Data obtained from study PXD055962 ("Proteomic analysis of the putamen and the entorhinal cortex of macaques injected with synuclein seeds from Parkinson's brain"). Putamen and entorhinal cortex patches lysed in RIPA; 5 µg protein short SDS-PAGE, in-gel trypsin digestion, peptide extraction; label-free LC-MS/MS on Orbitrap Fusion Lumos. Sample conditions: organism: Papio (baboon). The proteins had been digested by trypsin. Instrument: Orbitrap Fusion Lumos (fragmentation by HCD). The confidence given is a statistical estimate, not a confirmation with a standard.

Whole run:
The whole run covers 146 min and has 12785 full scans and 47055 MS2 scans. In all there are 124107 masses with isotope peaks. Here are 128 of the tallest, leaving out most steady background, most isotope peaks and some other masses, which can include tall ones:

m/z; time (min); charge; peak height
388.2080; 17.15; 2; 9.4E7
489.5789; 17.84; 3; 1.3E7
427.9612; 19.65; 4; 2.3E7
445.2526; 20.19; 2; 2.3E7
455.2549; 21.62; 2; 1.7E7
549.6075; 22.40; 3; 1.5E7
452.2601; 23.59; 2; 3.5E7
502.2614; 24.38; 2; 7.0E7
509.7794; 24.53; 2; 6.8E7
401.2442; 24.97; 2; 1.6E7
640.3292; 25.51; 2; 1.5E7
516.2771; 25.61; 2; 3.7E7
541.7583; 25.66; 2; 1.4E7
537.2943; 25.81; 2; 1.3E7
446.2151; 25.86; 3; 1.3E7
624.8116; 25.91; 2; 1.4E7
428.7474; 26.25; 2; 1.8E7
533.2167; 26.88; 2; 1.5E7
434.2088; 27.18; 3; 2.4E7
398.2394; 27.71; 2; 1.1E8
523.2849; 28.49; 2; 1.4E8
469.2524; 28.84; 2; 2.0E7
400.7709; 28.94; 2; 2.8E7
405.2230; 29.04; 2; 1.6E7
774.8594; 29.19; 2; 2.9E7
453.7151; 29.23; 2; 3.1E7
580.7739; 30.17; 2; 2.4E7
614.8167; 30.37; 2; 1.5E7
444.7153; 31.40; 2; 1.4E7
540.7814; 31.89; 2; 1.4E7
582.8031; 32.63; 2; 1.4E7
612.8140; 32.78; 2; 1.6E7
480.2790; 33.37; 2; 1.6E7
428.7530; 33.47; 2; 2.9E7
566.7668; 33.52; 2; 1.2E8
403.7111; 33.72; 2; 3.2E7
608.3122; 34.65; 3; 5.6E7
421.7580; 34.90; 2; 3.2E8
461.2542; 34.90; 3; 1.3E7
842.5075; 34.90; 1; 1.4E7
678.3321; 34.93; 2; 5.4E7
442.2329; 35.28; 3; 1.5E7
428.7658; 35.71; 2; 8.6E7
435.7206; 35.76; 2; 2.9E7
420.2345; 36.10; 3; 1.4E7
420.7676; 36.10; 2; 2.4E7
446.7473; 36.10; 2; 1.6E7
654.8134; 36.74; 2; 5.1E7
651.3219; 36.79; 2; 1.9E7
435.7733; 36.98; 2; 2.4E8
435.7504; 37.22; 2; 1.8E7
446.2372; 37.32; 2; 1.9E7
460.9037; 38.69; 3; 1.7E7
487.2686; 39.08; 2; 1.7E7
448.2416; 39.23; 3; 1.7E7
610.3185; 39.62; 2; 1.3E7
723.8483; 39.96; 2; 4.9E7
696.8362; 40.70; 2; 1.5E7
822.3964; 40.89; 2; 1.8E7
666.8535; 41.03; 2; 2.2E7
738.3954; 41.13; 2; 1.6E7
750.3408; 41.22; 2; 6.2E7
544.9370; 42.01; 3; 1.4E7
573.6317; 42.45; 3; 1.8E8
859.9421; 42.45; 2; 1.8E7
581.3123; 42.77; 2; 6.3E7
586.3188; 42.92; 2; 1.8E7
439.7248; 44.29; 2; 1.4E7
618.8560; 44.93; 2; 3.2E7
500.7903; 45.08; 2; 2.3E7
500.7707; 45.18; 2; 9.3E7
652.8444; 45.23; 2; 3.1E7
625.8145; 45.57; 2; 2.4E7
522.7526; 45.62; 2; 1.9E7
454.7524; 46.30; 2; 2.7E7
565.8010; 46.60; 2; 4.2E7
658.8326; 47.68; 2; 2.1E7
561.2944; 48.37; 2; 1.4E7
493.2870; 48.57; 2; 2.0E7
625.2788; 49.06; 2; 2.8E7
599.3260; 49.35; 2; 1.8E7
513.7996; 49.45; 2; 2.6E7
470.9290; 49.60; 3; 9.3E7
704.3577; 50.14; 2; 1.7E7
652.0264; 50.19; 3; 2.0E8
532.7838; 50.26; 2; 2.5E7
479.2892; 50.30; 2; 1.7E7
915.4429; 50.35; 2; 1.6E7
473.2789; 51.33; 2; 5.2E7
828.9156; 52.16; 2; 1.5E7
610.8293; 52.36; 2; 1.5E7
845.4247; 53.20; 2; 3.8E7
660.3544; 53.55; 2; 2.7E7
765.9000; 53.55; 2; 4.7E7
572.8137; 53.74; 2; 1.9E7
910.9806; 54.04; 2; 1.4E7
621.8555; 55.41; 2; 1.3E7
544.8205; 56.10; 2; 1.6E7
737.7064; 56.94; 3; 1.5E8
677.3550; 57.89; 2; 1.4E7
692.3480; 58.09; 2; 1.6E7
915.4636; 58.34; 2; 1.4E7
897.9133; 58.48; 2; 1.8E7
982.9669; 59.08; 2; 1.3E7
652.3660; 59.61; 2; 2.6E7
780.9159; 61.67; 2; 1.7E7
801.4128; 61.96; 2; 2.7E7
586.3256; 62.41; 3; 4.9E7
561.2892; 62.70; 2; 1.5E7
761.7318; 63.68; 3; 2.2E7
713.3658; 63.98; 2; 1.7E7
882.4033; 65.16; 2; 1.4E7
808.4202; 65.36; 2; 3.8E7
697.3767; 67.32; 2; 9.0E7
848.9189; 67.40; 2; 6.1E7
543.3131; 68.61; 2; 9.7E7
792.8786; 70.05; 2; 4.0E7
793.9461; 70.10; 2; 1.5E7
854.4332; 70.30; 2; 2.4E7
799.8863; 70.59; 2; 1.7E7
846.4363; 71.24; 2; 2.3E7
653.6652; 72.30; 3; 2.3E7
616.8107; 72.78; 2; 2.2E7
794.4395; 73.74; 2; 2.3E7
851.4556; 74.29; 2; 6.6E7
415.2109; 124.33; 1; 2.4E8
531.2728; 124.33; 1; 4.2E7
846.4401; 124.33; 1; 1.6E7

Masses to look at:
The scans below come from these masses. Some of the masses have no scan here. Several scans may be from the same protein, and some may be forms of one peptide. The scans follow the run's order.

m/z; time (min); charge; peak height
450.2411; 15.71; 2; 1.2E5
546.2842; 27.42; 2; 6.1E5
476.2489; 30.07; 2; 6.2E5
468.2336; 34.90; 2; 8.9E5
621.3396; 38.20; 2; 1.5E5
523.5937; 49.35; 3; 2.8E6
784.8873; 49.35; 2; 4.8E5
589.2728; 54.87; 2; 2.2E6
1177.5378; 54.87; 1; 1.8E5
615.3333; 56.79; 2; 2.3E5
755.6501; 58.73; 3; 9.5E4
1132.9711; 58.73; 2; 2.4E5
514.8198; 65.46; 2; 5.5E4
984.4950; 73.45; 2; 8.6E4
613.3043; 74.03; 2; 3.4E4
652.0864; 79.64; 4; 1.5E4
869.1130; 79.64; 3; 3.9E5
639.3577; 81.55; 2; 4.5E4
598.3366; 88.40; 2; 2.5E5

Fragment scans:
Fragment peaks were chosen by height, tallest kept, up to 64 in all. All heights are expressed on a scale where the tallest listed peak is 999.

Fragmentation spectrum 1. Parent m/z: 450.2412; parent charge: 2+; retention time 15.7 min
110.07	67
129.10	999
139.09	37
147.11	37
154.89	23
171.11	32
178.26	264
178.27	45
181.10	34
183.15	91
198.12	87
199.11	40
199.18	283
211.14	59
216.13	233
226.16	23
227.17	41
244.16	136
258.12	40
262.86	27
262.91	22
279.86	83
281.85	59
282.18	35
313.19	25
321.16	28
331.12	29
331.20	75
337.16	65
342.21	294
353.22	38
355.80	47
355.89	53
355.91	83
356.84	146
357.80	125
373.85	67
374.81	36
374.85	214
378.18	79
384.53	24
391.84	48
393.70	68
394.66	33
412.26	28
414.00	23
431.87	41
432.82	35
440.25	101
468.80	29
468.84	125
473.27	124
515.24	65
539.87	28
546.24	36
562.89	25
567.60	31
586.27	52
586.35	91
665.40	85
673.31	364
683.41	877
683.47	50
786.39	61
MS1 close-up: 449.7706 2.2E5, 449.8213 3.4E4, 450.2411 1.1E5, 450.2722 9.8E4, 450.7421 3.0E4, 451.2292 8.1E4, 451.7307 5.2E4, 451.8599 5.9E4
Matches: {"IISAHGC(pam)K": "probable, 90%"}
Matched peaks:
110.07	67	Imm-H
129.10	999	y1-H2O
139.09	37	?
147.11	37	y1
154.89	23	?
171.11	32	?
178.26	264	?
178.27	45	?
181.10	34	?
183.15	91	?
198.12	87	?
199.11	40	?
199.18	283	a2
211.14	59	?
216.13	233	?
226.16	23	?
227.17	41	b2
244.16	136	?
258.12	40	y4++
262.86	27	?
262.91	22	?
279.86	83	?
281.85	59	?
282.18	35	?
313.19	25	?
321.16	28	y2
331.12	29	?
331.20	75	?
337.16	65	y6++
342.21	294	?
353.22	38	?
355.80	47	?
355.89	53	?
355.91	83	?
356.84	146	?
357.80	125	?
373.85	67	?
374.81	36	?
374.85	214	?
378.18	79	y3
384.53	24	?
391.84	48	?
393.70	68	y7++
394.66	33	?
412.26	28	?
414.00	23	?
431.87	41	?
432.82	35	?
440.25	101	?
468.80	29	?
468.84	125	?
473.27	124	?
515.24	65	y4
539.87	28	?
546.24	36	?
562.89	25	?
567.60	31	?
586.27	52	y5
586.35	91	?
665.40	85	?
673.31	364	y6
683.41	877	?
683.47	50	?
786.39	61	y7

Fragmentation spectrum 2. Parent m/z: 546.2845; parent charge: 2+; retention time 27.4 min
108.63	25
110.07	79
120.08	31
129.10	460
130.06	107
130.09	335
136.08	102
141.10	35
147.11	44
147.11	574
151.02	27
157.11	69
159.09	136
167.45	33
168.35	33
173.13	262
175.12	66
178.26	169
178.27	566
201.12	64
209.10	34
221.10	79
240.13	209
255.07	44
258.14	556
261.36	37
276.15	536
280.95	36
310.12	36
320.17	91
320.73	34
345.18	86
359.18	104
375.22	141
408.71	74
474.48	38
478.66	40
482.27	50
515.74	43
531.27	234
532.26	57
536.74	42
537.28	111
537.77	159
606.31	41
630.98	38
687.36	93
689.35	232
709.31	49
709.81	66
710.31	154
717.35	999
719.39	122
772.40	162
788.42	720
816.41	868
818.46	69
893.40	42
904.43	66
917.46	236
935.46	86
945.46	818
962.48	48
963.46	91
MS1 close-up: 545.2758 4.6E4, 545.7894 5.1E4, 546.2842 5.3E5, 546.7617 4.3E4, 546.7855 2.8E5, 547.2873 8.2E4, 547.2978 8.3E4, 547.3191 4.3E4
Matches: {"RYPGGWVEK": "secure, 99%"}
Matched peaks:
108.63	25	?
110.07	79	?
120.08	31	?
129.10	460	y1-H2O
130.06	107	?
130.09	335	y1-NH3
136.08	102	Imm-Y
141.10	35	?
147.11	44	?
147.11	574	y1
151.02	27	?
157.11	69	?
159.09	136	Imm-W
167.45	33	?
168.35	33	?
173.13	262	?
175.12	66	?
178.26	169	?
178.27	566	?
201.12	64	?
209.10	34	?
221.10	79	?
240.13	209	?
255.07	44	?
258.14	556	y2-H2O
261.36	37	?
276.15	536	y2
280.95	36	?
310.12	36	?
320.17	91	b2
320.73	34	?
345.18	86	?
359.18	104	b6++
375.22	141	y3
408.71	74	b7++
474.48	38	?
478.66	40	?
482.27	50	?
515.74	43	?
531.27	234	b5
532.26	57	?
536.74	42	?
537.28	111	parent-H2O++
537.77	159	parent-NH3++
606.31	41	?
630.98	38	?
687.36	93	?
689.35	232	a6
709.31	49	?
709.81	66	?
710.31	154	?
717.35	999	b6
719.39	122	?
772.40	162	y7
788.42	720	a7
816.41	868	b7
818.46	69	?
893.40	42	?
904.43	66	?
917.46	236	a8
935.46	86	y8
945.46	818	b8
962.48	48	?
963.46	91	?

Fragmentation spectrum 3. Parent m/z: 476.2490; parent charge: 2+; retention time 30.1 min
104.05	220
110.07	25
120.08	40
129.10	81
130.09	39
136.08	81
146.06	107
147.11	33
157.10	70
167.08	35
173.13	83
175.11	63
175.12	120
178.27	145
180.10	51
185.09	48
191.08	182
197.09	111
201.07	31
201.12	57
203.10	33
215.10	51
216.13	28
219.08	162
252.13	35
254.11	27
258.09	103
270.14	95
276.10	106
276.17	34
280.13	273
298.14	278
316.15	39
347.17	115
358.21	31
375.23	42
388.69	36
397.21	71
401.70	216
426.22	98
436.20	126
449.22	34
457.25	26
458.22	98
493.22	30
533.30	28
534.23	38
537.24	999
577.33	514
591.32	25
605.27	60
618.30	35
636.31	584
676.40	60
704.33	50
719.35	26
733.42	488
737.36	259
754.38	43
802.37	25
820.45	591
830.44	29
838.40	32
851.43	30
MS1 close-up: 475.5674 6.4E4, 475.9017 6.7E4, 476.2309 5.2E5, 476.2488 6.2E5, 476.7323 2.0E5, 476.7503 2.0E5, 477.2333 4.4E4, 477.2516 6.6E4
Matches: {"MSGVTTSLR": "secure, 99%"}
Matched peaks:
104.05	220	Imm-M
110.07	25	?
120.08	40	?
129.10	81	?
130.09	39	?
136.08	81	?
146.06	107	?
147.11	33	?
157.10	70	?
167.08	35	?
173.13	83	?
175.11	63	?
175.12	120	y1
178.27	145	?
180.10	51	?
185.09	48	?
191.08	182	a2
197.09	111	?
201.07	31	b2-H2O
201.12	57	?
203.10	33	?
215.10	51	?
216.13	28	?
219.08	162	b2
252.13	35	?
254.11	27	?
258.09	103	b3-H2O
270.14	95	?
276.10	106	b3
276.17	34	?
280.13	273	?
298.14	278	?
316.15	39	?
347.17	115	?
358.21	31	y3-NH3
375.23	42	y3
388.69	36	?
397.21	71	?
401.70	216	?
426.22	98	?
436.20	126	?
449.22	34	?
457.25	26	?
458.22	98	?
493.22	30	?
533.30	28	?
534.23	38	?
537.24	999	?
577.33	514	y5
591.32	25	?
605.27	60	?
618.30	35	?
636.31	584	?
676.40	60	y6
704.33	50	?
719.35	26	?
733.42	488	y7
737.36	259	?
754.38	43	?
802.37	25	?
820.45	591	y8
830.44	29	?
838.40	32	?
851.43	30	?

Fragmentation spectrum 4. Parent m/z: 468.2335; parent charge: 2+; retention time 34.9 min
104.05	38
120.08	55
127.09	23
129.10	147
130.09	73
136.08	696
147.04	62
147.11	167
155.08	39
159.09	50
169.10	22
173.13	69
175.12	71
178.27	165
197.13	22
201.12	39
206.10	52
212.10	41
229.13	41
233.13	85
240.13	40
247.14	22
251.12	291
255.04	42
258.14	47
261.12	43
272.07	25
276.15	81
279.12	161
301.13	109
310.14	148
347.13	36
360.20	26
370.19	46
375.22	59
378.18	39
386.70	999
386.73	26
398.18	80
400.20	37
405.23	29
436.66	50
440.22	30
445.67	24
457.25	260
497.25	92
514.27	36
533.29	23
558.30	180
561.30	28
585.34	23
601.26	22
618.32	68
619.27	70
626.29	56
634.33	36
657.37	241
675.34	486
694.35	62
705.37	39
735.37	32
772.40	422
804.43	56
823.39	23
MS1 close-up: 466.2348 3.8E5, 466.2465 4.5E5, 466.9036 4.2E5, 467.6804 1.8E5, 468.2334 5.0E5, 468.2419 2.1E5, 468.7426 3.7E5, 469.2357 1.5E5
Compared with scan 2, the neutral mass is about 156.10 Da lighter. The peaks in common include scan 2's y1, y2, y3 and y7.
Matches: {"YPGGWVEK": "secure, 99%"}
Matched peaks:
104.05	38	?
120.08	55	?
127.09	23	internal PG-CO
129.10	147	y1-H2O
130.09	73	y1-NH3
136.08	696	Imm-Y
147.04	62	?
147.11	167	y1
155.08	39	internal PG
159.09	50	Imm-W
169.10	22	?
173.13	69	?
175.12	71	?
178.27	165	?
197.13	22	?
201.12	39	?
206.10	52	?
212.10	41	internal PGG
229.13	41	?
233.13	85	a2
240.13	40	?
247.14	22	?
251.12	291	?
255.04	42	?
258.14	47	y2-H2O
261.12	43	b2
272.07	25	?
276.15	81	y2
279.12	161	?
301.13	109	internal GGW
310.14	148	?
347.13	36	?
360.20	26	?
370.19	46	?
375.22	59	y3
378.18	39	?
386.70	999	y7++
386.73	26	?
398.18	80	internal PGGW
400.20	37	internal GGWV
405.23	29	?
436.66	50	?
440.22	30	?
445.67	24	?
457.25	260	?
497.25	92	internal PGGWV
514.27	36	?
533.29	23	?
558.30	180	?
561.30	28	y4
585.34	23	?
601.26	22	?
618.32	68	y5
619.27	70	?
626.29	56	internal PGGWVE
634.33	36	?
657.37	241	?
675.34	486	y6
694.35	62	?
705.37	39	?
735.37	32	?
772.40	422	y7
804.43	56	?
823.39	23	?

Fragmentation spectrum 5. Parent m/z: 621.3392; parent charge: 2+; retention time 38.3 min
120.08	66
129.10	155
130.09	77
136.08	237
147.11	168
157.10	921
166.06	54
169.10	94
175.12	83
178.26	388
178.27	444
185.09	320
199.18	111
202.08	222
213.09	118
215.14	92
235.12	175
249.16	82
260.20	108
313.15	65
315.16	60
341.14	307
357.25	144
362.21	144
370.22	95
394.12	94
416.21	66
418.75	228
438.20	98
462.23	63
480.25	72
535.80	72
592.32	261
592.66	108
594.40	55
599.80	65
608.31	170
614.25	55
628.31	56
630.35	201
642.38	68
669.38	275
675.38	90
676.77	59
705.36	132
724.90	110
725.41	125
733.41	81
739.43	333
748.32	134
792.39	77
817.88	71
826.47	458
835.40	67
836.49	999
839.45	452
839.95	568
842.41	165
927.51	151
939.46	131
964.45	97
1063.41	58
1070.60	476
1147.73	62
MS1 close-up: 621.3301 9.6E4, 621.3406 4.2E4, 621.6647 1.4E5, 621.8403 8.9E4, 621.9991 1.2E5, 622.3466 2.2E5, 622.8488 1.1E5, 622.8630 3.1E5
Matches: {"SNITPVPEVASK": "probable, 90%"}
Matched peaks:
120.08	66	?
129.10	155	y1-H2O
130.09	77	y1-NH3
136.08	237	?
147.11	168	y1
157.10	921	?
166.06	54	?
169.10	94	?
175.12	83	?
178.26	388	?
178.27	444	?
185.09	320	?
199.18	111	?
202.08	222	b2
213.09	118	?
215.14	92	?
235.12	175	?
249.16	82	?
260.20	108	?
313.15	65	?
315.16	60	b3
341.14	307	?
357.25	144	?
362.21	144	?
370.22	95	?
394.12	94	?
416.21	66	b4
418.75	228	?
438.20	98	?
462.23	63	?
480.25	72	?
535.80	72	?
592.32	261	?
592.66	108	?
594.40	55	?
599.80	65	?
608.31	170	?
614.25	55	?
628.31	56	?
630.35	201	y6
642.38	68	?
669.38	275	?
675.38	90	?
676.77	59	?
705.36	132	?
724.90	110	?
725.41	125	?
733.41	81	?
739.43	333	?
748.32	134	?
792.39	77	?
817.88	71	?
826.47	458	y8
835.40	67	?
836.49	999	?
839.45	452	?
839.95	568	?
842.41	165	?
927.51	151	y9
939.46	131	?
964.45	97	?
1063.41	58	?
1070.60	476	?
1147.73	62	?
Likely interfering peptide: SPPDQPAVPHPPPSTPIK [z=3] - b2 185.09, y2 260.20, y3 357.25, y6 642.38, y7 739.43, b8 792.39, y8 836.49, y10 1070.60

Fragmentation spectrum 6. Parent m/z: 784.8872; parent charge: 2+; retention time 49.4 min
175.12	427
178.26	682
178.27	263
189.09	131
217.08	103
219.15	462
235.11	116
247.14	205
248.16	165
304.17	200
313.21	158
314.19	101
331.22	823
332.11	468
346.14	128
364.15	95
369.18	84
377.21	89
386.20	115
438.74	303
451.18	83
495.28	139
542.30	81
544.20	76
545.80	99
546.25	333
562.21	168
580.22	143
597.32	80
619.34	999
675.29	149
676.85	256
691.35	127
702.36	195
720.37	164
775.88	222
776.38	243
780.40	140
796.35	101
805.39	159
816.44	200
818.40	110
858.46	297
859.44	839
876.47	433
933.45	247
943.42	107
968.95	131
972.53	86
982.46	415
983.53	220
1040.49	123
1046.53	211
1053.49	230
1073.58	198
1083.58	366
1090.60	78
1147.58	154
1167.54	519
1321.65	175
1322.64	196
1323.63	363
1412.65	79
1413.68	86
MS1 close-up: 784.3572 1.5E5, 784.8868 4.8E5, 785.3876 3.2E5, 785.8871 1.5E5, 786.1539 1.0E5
Matches: {"SEDFTLPAYVDRR": "secure, 99%"}
Matched peaks:
175.12	427	y1
178.26	682	?
178.27	263	?
189.09	131	a2
217.08	103	b2
219.15	462	?
235.11	116	internal AY
247.14	205	?
248.16	165	?
304.17	200	?
313.21	158	y2-H2O
314.19	101	y2-NH3
331.22	823	y2
332.11	468	b3
346.14	128	internal DFT-H2O
364.15	95	internal DFT
369.18	84	?
377.21	89	?
386.20	115	?
438.74	303	y7++
451.18	83	?
495.28	139	y8++
542.30	81	?
544.20	76	?
545.80	99	y9++
546.25	333	internal PAYVD
562.21	168	b5-H2O
580.22	143	b5
597.32	80	?
619.34	999	y10++
675.29	149	b6-H2O
676.85	256	y11++
691.35	127	y5-NH3
702.36	195	internal PAYVDR
720.37	164	?
775.88	222	parent-H2O++
776.38	243	parent-NH3++
780.40	140	?
796.35	101	?
805.39	159	?
816.44	200	?
818.40	110	?
858.46	297	y7-H2O
859.44	839	y7-NH3
876.47	433	y7
933.45	247	?
943.42	107	?
968.95	131	?
972.53	86	y8-NH3
982.46	415	?
983.53	220	?
1040.49	123	?
1046.53	211	?
1053.49	230	?
1073.58	198	y9-NH3
1083.58	366	?
1090.60	78	y9
1147.58	154	?
1167.54	519	?
1321.65	175	?
1322.64	196	?
1323.63	363	?
1412.65	79	?
1413.68	86	?

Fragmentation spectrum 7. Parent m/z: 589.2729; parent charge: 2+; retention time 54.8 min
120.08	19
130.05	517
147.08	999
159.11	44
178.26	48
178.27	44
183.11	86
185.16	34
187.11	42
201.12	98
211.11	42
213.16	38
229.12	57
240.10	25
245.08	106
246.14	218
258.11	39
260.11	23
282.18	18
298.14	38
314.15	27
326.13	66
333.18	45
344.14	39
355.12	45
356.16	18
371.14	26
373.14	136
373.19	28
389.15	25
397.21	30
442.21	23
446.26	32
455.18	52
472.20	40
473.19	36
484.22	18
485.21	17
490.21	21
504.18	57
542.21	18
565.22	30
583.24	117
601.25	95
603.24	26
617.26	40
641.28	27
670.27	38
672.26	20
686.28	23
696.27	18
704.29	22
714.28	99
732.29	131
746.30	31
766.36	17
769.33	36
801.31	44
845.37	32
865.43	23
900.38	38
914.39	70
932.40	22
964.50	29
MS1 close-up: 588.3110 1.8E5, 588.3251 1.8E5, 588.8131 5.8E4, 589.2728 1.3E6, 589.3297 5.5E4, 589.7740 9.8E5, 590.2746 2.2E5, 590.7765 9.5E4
Matches: {"EVDEQMLSVQ": "secure, 99%"}
Matched peaks:
120.08	19	?
130.05	517	y1-NH3
147.08	999	y1
159.11	44	internal SV-CO
178.26	48	?
178.27	44	?
183.11	86	?
185.16	34	?
187.11	42	internal SV
201.12	98	a2
211.11	42	b2-H2O
213.16	38	?
229.12	57	b2
240.10	25	internal EQ-H2O
245.08	106	internal DE
246.14	218	y2
258.11	39	internal EQ
260.11	23	internal QM
282.18	18	?
298.14	38	?
314.15	27	?
326.13	66	b3-H2O
333.18	45	y3
344.14	39	b3
355.12	45	internal DEQ-H2O
356.16	18	?
371.14	26	internal EQM-H2O
373.14	136	internal DEQ
373.19	28	internal QML
389.15	25	internal EQM
397.21	30	?
442.21	23	?
446.26	32	y4
455.18	52	b4-H2O
472.20	40	internal VDEQ
473.19	36	b4
484.22	18	?
485.21	17	?
490.21	21	?
504.18	57	internal DEQM
542.21	18	?
565.22	30	?
583.24	117	b5-H2O
601.25	95	b5
603.24	26	?
617.26	40	?
641.28	27	?
670.27	38	?
672.26	20	?
686.28	23	?
696.27	18	?
704.29	22	a6
714.28	99	b6-H2O
732.29	131	b6
746.30	31	?
766.36	17	?
769.33	36	?
801.31	44	?
845.37	32	b7
865.43	23	?
900.38	38	?
914.39	70	b8-H2O
932.40	22	b8
964.50	29	?

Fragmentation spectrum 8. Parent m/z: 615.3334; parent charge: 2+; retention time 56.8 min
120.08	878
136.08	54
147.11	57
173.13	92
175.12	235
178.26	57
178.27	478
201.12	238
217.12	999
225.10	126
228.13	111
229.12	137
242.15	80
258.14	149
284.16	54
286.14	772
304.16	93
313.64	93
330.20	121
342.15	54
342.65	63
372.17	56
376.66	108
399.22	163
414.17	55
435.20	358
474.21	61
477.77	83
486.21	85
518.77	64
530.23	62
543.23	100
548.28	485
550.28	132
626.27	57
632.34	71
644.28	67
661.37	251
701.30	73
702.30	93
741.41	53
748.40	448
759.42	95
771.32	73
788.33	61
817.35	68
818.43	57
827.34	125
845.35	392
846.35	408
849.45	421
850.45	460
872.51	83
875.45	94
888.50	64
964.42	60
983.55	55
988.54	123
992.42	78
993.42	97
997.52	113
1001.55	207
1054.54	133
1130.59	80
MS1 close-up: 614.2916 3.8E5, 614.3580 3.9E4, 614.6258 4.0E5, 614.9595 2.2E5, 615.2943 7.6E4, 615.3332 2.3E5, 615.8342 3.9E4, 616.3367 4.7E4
Matches: {"VEELQELLEK": "probable, 90%"}
Matched peaks:
120.08	878	?
136.08	54	?
147.11	57	y1
173.13	92	?
175.12	235	?
178.26	57	?
178.27	478	?
201.12	238	a2
217.12	999	?
225.10	126	?
228.13	111	?
229.12	137	b2
242.15	80	?
258.14	149	y2-H2O
284.16	54	?
286.14	772	?
304.16	93	?
313.64	93	?
330.20	121	?
342.15	54	?
342.65	63	?
372.17	56	?
376.66	108	?
399.22	163	?
414.17	55	?
435.20	358	?
474.21	61	?
477.77	83	?
486.21	85	?
518.77	64	?
530.23	62	?
543.23	100	?
548.28	485	?
550.28	132	?
626.27	57	?
632.34	71	?
644.28	67	?
661.37	251	?
701.30	73	?
702.30	93	?
741.41	53	y6-H2O
748.40	448	?
759.42	95	y6
771.32	73	?
788.33	61	?
817.35	68	?
818.43	57	?
827.34	125	?
845.35	392	?
846.35	408	?
849.45	421	?
850.45	460	?
872.51	83	y7
875.45	94	?
888.50	64	?
964.42	60	?
983.55	55	?
988.54	123	?
992.42	78	?
993.42	97	?
997.52	113	?
1001.55	207	y8
1054.54	133	?
1130.59	80	y9

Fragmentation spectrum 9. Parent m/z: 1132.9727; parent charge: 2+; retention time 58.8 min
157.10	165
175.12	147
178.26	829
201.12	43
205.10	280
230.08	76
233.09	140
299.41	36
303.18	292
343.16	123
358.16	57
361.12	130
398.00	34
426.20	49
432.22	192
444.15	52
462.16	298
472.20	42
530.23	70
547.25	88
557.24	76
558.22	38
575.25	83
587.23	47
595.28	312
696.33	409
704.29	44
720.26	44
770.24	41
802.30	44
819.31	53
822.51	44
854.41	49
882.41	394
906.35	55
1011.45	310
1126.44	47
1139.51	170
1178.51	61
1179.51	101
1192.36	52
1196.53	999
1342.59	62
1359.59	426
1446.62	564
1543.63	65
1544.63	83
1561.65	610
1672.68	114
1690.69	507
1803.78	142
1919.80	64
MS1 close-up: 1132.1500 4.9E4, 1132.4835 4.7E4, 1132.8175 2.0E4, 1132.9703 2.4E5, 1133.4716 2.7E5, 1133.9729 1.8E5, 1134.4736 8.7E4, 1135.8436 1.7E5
Matches: {"TMNDLEDSYGQEWTYEQR": "secure, 99%"}
Matched peaks:
157.10	165	?
175.12	147	y1
178.26	829	?
201.12	43	?
205.10	280	a2
230.08	76	internal ND
233.09	140	b2
299.41	36	?
303.18	292	y2
343.16	123	internal NDL
358.16	57	internal DLE
361.12	130	internal MND
398.00	34	?
426.20	49	?
432.22	192	y3
444.15	52	b4-H2O
462.16	298	b4
472.20	42	internal NDLE
530.23	70	?
547.25	88	a5
557.24	76	b5-H2O
558.22	38	b5-NH3
575.25	83	b5
587.23	47	?
595.28	312	y4
696.33	409	y5
704.29	44	b6
720.26	44	?
770.24	41	?
802.30	44	?
819.31	53	b7
822.51	44	?
854.41	49	?
882.41	394	y6
906.35	55	b8
1011.45	310	y7
1126.44	47	b10
1139.51	170	y8
1178.51	61	y9-H2O
1179.51	101	y9-NH3
1192.36	52	?
1196.53	999	y9
1342.59	62	?
1359.59	426	y10
1446.62	564	y11
1543.63	65	y12-H2O
1544.63	83	y12-NH3
1561.65	610	y12
1672.68	114	y13-H2O
1690.69	507	y13
1803.78	142	y14
1919.80	64	?

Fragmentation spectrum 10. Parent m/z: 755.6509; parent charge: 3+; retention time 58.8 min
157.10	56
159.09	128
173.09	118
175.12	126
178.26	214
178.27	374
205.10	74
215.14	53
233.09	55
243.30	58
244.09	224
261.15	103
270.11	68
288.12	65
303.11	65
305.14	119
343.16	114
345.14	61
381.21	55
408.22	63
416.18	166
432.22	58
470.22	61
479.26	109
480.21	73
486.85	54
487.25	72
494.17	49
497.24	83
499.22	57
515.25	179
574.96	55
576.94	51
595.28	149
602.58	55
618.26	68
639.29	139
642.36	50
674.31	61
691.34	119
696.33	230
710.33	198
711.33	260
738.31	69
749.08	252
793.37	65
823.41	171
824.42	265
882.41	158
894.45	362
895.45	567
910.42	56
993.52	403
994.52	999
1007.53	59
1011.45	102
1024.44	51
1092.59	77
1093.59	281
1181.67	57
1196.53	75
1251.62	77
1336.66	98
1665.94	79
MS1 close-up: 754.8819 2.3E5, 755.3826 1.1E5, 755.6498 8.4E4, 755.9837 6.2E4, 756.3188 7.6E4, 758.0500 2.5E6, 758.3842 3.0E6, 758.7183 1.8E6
The same neutral mass as scan 9, at another charge and at about the same time. The peaks in common include scan 9's b2, y1, y3, y4, y5, y6, y7 and y9.
Matches: {"TMNDLEDSYGQEWTYEQR": "probable, 90%"}
Matched peaks:
157.10	56	?
159.09	128	Imm-W
173.09	118	?
175.12	126	y1
178.26	214	?
178.27	374	?
205.10	74	a2
215.14	53	?
233.09	55	b2
243.30	58	?
244.09	224	?
261.15	103	?
270.11	68	?
288.12	65	?
303.11	65	?
305.14	119	?
343.16	114	?
345.14	61	?
381.21	55	?
408.22	63	?
416.18	166	?
432.22	58	y3
470.22	61	?
479.26	109	?
480.21	73	?
486.85	54	?
487.25	72	?
494.17	49	?
497.24	83	?
499.22	57	?
515.25	179	?
574.96	55	?
576.94	51	?
595.28	149	y4
602.58	55	?
618.26	68	?
639.29	139	?
642.36	50	?
674.31	61	?
691.34	119	?
696.33	230	y5
710.33	198	?
711.33	260	?
738.31	69	?
749.08	252	?
793.37	65	?
823.41	171	?
824.42	265	?
882.41	158	y6
894.45	362	?
895.45	567	?
910.42	56	?
993.52	403	?
994.52	999	?
1007.53	59	?
1011.45	102	y7
1024.44	51	?
1092.59	77	?
1093.59	281	?
1181.67	57	?
1196.53	75	y9
1251.62	77	?
1336.66	98	?
1665.94	79	?

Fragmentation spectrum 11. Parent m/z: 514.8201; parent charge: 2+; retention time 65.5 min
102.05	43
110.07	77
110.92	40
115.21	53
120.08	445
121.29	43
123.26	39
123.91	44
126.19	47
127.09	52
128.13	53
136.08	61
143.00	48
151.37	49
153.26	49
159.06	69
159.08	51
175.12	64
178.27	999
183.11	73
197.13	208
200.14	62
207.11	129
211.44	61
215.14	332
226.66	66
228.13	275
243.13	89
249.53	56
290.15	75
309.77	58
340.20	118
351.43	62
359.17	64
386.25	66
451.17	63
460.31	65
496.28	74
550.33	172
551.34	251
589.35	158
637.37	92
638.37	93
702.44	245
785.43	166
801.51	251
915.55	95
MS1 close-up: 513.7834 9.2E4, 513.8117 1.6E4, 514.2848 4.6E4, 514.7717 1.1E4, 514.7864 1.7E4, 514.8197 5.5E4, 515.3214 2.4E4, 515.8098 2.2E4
Matches: {"LNVLESLIK": "secure, 99%"}
Matched peaks:
102.05	43	Imm-E
110.07	77	?
110.92	40	?
115.21	53	?
120.08	445	?
121.29	43	?
123.26	39	?
123.91	44	?
126.19	47	?
127.09	52	?
128.13	53	?
136.08	61	?
143.00	48	?
151.37	49	?
153.26	49	?
159.06	69	?
159.08	51	?
175.12	64	?
178.27	999	?
183.11	73	?
197.13	208	?
200.14	62	a2
207.11	129	?
211.44	61	?
215.14	332	?
226.66	66	?
228.13	275	b2
243.13	89	?
249.53	56	?
290.15	75	?
309.77	58	?
340.20	118	?
351.43	62	?
359.17	64	?
386.25	66	?
451.17	63	?
460.31	65	y4
496.28	74	?
550.33	172	?
551.34	251	?
589.35	158	y5
637.37	92	?
638.37	93	?
702.44	245	y6
785.43	166	?
801.51	251	y7
915.55	95	y8

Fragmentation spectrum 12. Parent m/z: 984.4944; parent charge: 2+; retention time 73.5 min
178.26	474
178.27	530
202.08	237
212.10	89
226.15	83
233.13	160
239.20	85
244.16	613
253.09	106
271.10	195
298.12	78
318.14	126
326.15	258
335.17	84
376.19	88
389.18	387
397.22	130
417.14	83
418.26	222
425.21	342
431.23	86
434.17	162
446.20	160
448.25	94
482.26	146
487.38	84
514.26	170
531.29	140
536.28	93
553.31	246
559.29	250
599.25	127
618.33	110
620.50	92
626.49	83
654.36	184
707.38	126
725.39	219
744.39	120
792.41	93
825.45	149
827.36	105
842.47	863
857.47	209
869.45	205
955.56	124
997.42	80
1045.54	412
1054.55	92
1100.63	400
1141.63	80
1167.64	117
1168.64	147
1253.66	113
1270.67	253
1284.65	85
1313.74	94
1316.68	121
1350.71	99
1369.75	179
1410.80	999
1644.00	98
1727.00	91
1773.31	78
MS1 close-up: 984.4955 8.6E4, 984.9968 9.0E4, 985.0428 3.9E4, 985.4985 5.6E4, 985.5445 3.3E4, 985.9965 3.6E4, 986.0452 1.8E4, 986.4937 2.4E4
Matches: {"NSSYFVEWIPNNVKTAV": "probable, 90%"}
Matched peaks:
178.26	474	?
178.27	530	?
202.08	237	b2
212.10	89	?
226.15	83	?
233.13	160	?
239.20	85	?
244.16	613	?
253.09	106	?
271.10	195	b3-H2O
298.12	78	?
318.14	126	?
326.15	258	internal PNN
335.17	84	?
376.19	88	internal FVE
389.18	387	?
397.22	130	internal WIP
417.14	83	?
418.26	222	y4
425.21	342	internal PNNV
431.23	86	?
434.17	162	b4-H2O
446.20	160	?
448.25	94	?
482.26	146	?
487.38	84	?
514.26	170	?
531.29	140	?
536.28	93	?
553.31	246	internal PNNVK
559.29	250	?
599.25	127	b5
618.33	110	?
620.50	92	?
626.49	83	?
654.36	184	internal PNNVKT
707.38	126	?
725.39	219	?
744.39	120	?
792.41	93	?
825.45	149	y8-NH3
827.36	105	b7
842.47	863	y8
857.47	209	?
869.45	205	?
955.56	124	y9
997.42	80	?
1045.54	412	?
1054.55	92	?
1100.63	400	?
1141.63	80	y10
1167.64	117	?
1168.64	147	?
1253.66	113	y11-NH3
1270.67	253	y11
1284.65	85	?
1313.74	94	?
1316.68	121	?
1350.71	99	?
1369.75	179	y12
1410.80	999	?
1644.00	98	?
1727.00	91	?
1773.31	78	?

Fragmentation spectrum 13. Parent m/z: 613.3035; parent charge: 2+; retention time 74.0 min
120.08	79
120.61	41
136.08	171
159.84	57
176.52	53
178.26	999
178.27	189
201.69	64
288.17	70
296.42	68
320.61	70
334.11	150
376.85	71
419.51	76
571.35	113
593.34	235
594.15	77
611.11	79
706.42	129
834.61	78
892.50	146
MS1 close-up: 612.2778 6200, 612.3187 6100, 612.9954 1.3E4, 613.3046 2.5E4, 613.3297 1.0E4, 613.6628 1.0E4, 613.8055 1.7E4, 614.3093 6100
Matches: {"DAM(ox)WIGFLTR": "probable, 90%"}
Matched peaks:
120.08	79	Imm-F
120.61	41	?
136.08	171	?
159.84	57	?
176.52	53	?
178.26	999	?
178.27	189	?
201.69	64	?
288.17	70	y5-H2O++
296.42	68	?
320.61	70	?
334.11	150	b3
376.85	71	?
419.51	76	?
571.35	113	?
593.34	235	y5
594.15	77	?
611.11	79	?
706.42	129	y6
834.61	78	?
892.50	146	y7

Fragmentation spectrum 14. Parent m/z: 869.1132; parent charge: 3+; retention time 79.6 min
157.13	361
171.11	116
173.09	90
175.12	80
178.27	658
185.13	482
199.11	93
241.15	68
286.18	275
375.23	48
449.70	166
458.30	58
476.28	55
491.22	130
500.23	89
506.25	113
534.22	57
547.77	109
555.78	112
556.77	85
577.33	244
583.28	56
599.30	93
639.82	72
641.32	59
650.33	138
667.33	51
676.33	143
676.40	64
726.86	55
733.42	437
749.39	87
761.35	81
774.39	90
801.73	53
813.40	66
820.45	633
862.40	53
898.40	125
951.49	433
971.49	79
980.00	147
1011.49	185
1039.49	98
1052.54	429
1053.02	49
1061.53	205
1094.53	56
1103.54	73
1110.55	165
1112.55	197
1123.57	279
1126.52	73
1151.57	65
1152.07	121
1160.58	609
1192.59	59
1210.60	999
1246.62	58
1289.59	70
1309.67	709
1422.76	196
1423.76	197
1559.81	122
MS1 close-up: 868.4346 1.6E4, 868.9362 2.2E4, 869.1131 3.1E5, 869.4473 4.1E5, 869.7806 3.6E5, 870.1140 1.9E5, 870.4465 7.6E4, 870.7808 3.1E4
Relative to scan 3, this peptide measures about 1653.83 Da heavier. The peaks in common include that scan's y1, y3, y5, y6, y7 and y8.
Matches: {"LATPTYGDLNHLVSATMSGVTTSLR": "secure, 99%"}
Matched peaks:
157.13	361	a2
171.11	116	internal TP-CO
173.09	90	internal AT
175.12	80	y1
178.27	658	?
185.13	482	b2
199.11	93	internal TP
241.15	68	?
286.18	275	b3
375.23	48	y3
449.70	166	?
458.30	58	?
476.28	55	y4
491.22	130	?
500.23	89	?
506.25	113	?
534.22	57	internal PTYGD
547.77	109	?
555.78	112	?
556.77	85	?
577.33	244	y5
583.28	56	b11-H2O++
599.30	93	?
639.82	72	b12-H2O++
641.32	59	?
650.33	138	?
667.33	51	?
676.33	143	?
676.40	64	y6
726.86	55	?
733.42	437	y7
749.39	87	?
761.35	81	?
774.39	90	?
801.73	53	?
813.40	66	?
820.45	633	y8
862.40	53	?
898.40	125	?
951.49	433	y9
971.49	79	?
980.00	147	y19++
1011.49	185	?
1039.49	98	?
1052.54	429	y10
1053.02	49	y20-NH3++
1061.53	205	y20++
1094.53	56	?
1103.54	73	y21-NH3++
1110.55	165	?
1112.55	197	?
1123.57	279	y11
1126.52	73	?
1151.57	65	y22-H2O++
1152.07	121	y22-NH3++
1160.58	609	y22++
1192.59	59	y12-H2O
1210.60	999	y12
1246.62	58	y24++
1289.59	70	?
1309.67	709	y13
1422.76	196	y14
1423.76	197	y14 isotope
1559.81	122	y15
Likely interfering peptide: STLINSLFLTDLYSPEYPGPSHR [z=3] - y7 813.40, y9 1039.49, y10 1126.52, y11 1289.59

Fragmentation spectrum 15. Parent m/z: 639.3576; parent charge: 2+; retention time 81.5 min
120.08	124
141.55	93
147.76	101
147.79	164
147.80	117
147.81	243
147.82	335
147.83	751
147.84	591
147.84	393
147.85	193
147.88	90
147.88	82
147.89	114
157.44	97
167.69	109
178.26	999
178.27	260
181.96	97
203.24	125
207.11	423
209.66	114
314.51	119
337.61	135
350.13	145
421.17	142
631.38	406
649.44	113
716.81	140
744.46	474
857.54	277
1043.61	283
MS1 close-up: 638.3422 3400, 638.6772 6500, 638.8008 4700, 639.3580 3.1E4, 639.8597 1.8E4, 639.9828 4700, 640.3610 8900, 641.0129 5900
Matches: {"SFDALLIELTR": "secure, 99%"}
Matched peaks:
120.08	124	Imm-F
141.55	93	?
147.76	101	?
147.79	164	?
147.80	117	?
147.81	243	?
147.82	335	?
147.83	751	?
147.84	591	?
147.84	393	?
147.85	193	?
147.88	90	?
147.88	82	?
147.89	114	?
157.44	97	?
167.69	109	?
178.26	999	?
178.27	260	?
181.96	97	?
203.24	125	?
207.11	423	a2
209.66	114	?
314.51	119	?
337.61	135	?
350.13	145	b3
421.17	142	b4
631.38	406	y5
649.44	113	?
716.81	140	?
744.46	474	y6
857.54	277	y7
1043.61	283	y9

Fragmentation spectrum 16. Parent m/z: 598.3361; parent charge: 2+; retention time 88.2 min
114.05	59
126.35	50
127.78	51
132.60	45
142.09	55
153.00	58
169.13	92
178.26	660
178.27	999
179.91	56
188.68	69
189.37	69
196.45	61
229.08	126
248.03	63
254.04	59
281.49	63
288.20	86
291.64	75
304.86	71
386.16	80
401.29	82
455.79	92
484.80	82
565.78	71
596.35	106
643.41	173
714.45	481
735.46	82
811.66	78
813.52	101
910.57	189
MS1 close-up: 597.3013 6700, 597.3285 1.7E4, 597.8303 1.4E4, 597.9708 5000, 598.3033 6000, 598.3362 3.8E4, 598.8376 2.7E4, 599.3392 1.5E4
Matches: {"(ac)-ADGPVAELLLR": "secure, 99%"}
Matched peaks:
114.05	59	b1
126.35	50	?
127.78	51	?
132.60	45	?
142.09	55	?
153.00	58	?
169.13	92	?
178.26	660	?
178.27	999	?
179.91	56	?
188.68	69	?
189.37	69	?
196.45	61	?
229.08	126	b2
248.03	63	?
254.04	59	?
281.49	63	?
288.20	86	y2
291.64	75	?
304.86	71	?
386.16	80	?
401.29	82	y3
455.79	92	y8++
484.80	82	?
565.78	71	?
596.35	106	?
643.41	173	y5
714.45	481	y6
735.46	82	?
811.66	78	?
813.52	101	y7
910.57	189	y8

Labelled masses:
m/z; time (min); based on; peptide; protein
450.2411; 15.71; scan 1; IISAHGC(pam)K; ATP1A3
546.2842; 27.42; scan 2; RYPGGWVEK; a variant or close relative of ATP1A3
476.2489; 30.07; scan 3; MSGVTTSLR; a variant or close relative of TUBB4B
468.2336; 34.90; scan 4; YPGGWVEK; a variant or close relative of ATP1A3
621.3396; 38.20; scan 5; SNITPVPEVASK; PPP1R9A
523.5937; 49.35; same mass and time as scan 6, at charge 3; SEDFTLPAYVDRR; Cytochrome c oxidase subunit 4 isoform 1, mitochondrial (A0A8I5NLI3)
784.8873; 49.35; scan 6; SEDFTLPAYVDRR; Cytochrome c oxidase subunit 4 isoform 1, mitochondrial (A0A8I5NLI3)
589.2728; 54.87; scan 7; EVDEQMLSVQ; a variant or close relative of TUBB4B
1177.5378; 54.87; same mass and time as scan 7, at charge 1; EVDEQMLSVQ; a variant or close relative of TUBB4B
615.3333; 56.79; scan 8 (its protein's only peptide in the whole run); VEELQELLEK; PPFIA4 (rests on one peptide)
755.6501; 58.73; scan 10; TMNDLEDSYGQEWTYEQR; a variant or close relative of ATP1A3
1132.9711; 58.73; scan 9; TMNDLEDSYGQEWTYEQR; a variant or close relative of ATP1A3
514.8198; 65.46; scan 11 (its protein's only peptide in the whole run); LNVLESLIK; DST (rests on one peptide)
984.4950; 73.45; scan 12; NSSYFVEWIPNNVKTAV; TUBB4B
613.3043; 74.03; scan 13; DAM(ox)WIGFLTR; ASAH1
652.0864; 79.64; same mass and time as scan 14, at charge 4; LATPTYGDLNHLVSATMSGVTTSLR; a variant or close relative of TUBB4B
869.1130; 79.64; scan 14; LATPTYGDLNHLVSATMSGVTTSLR; a variant or close relative of TUBB4B
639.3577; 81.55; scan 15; SFDALLIELTR; Doublecortin domain-containing protein (A0A2I3NF72)
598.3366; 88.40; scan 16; (ac)-ADGPVAELLLR; FARSA

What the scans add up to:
- Scans 1, 2, 4, 9 and 10: 4 peptides of Sodium/potassium-transporting ATPase subunit alpha (ATP1A3, A0A2I3LDI5, Papio anubis) or of its close relatives.
- Scans 3, 7, 12 and 14: 4 peptides of Tubulin beta chain (TUBB4B, A0A2I3LVF9, Papio anubis) or of its close relatives.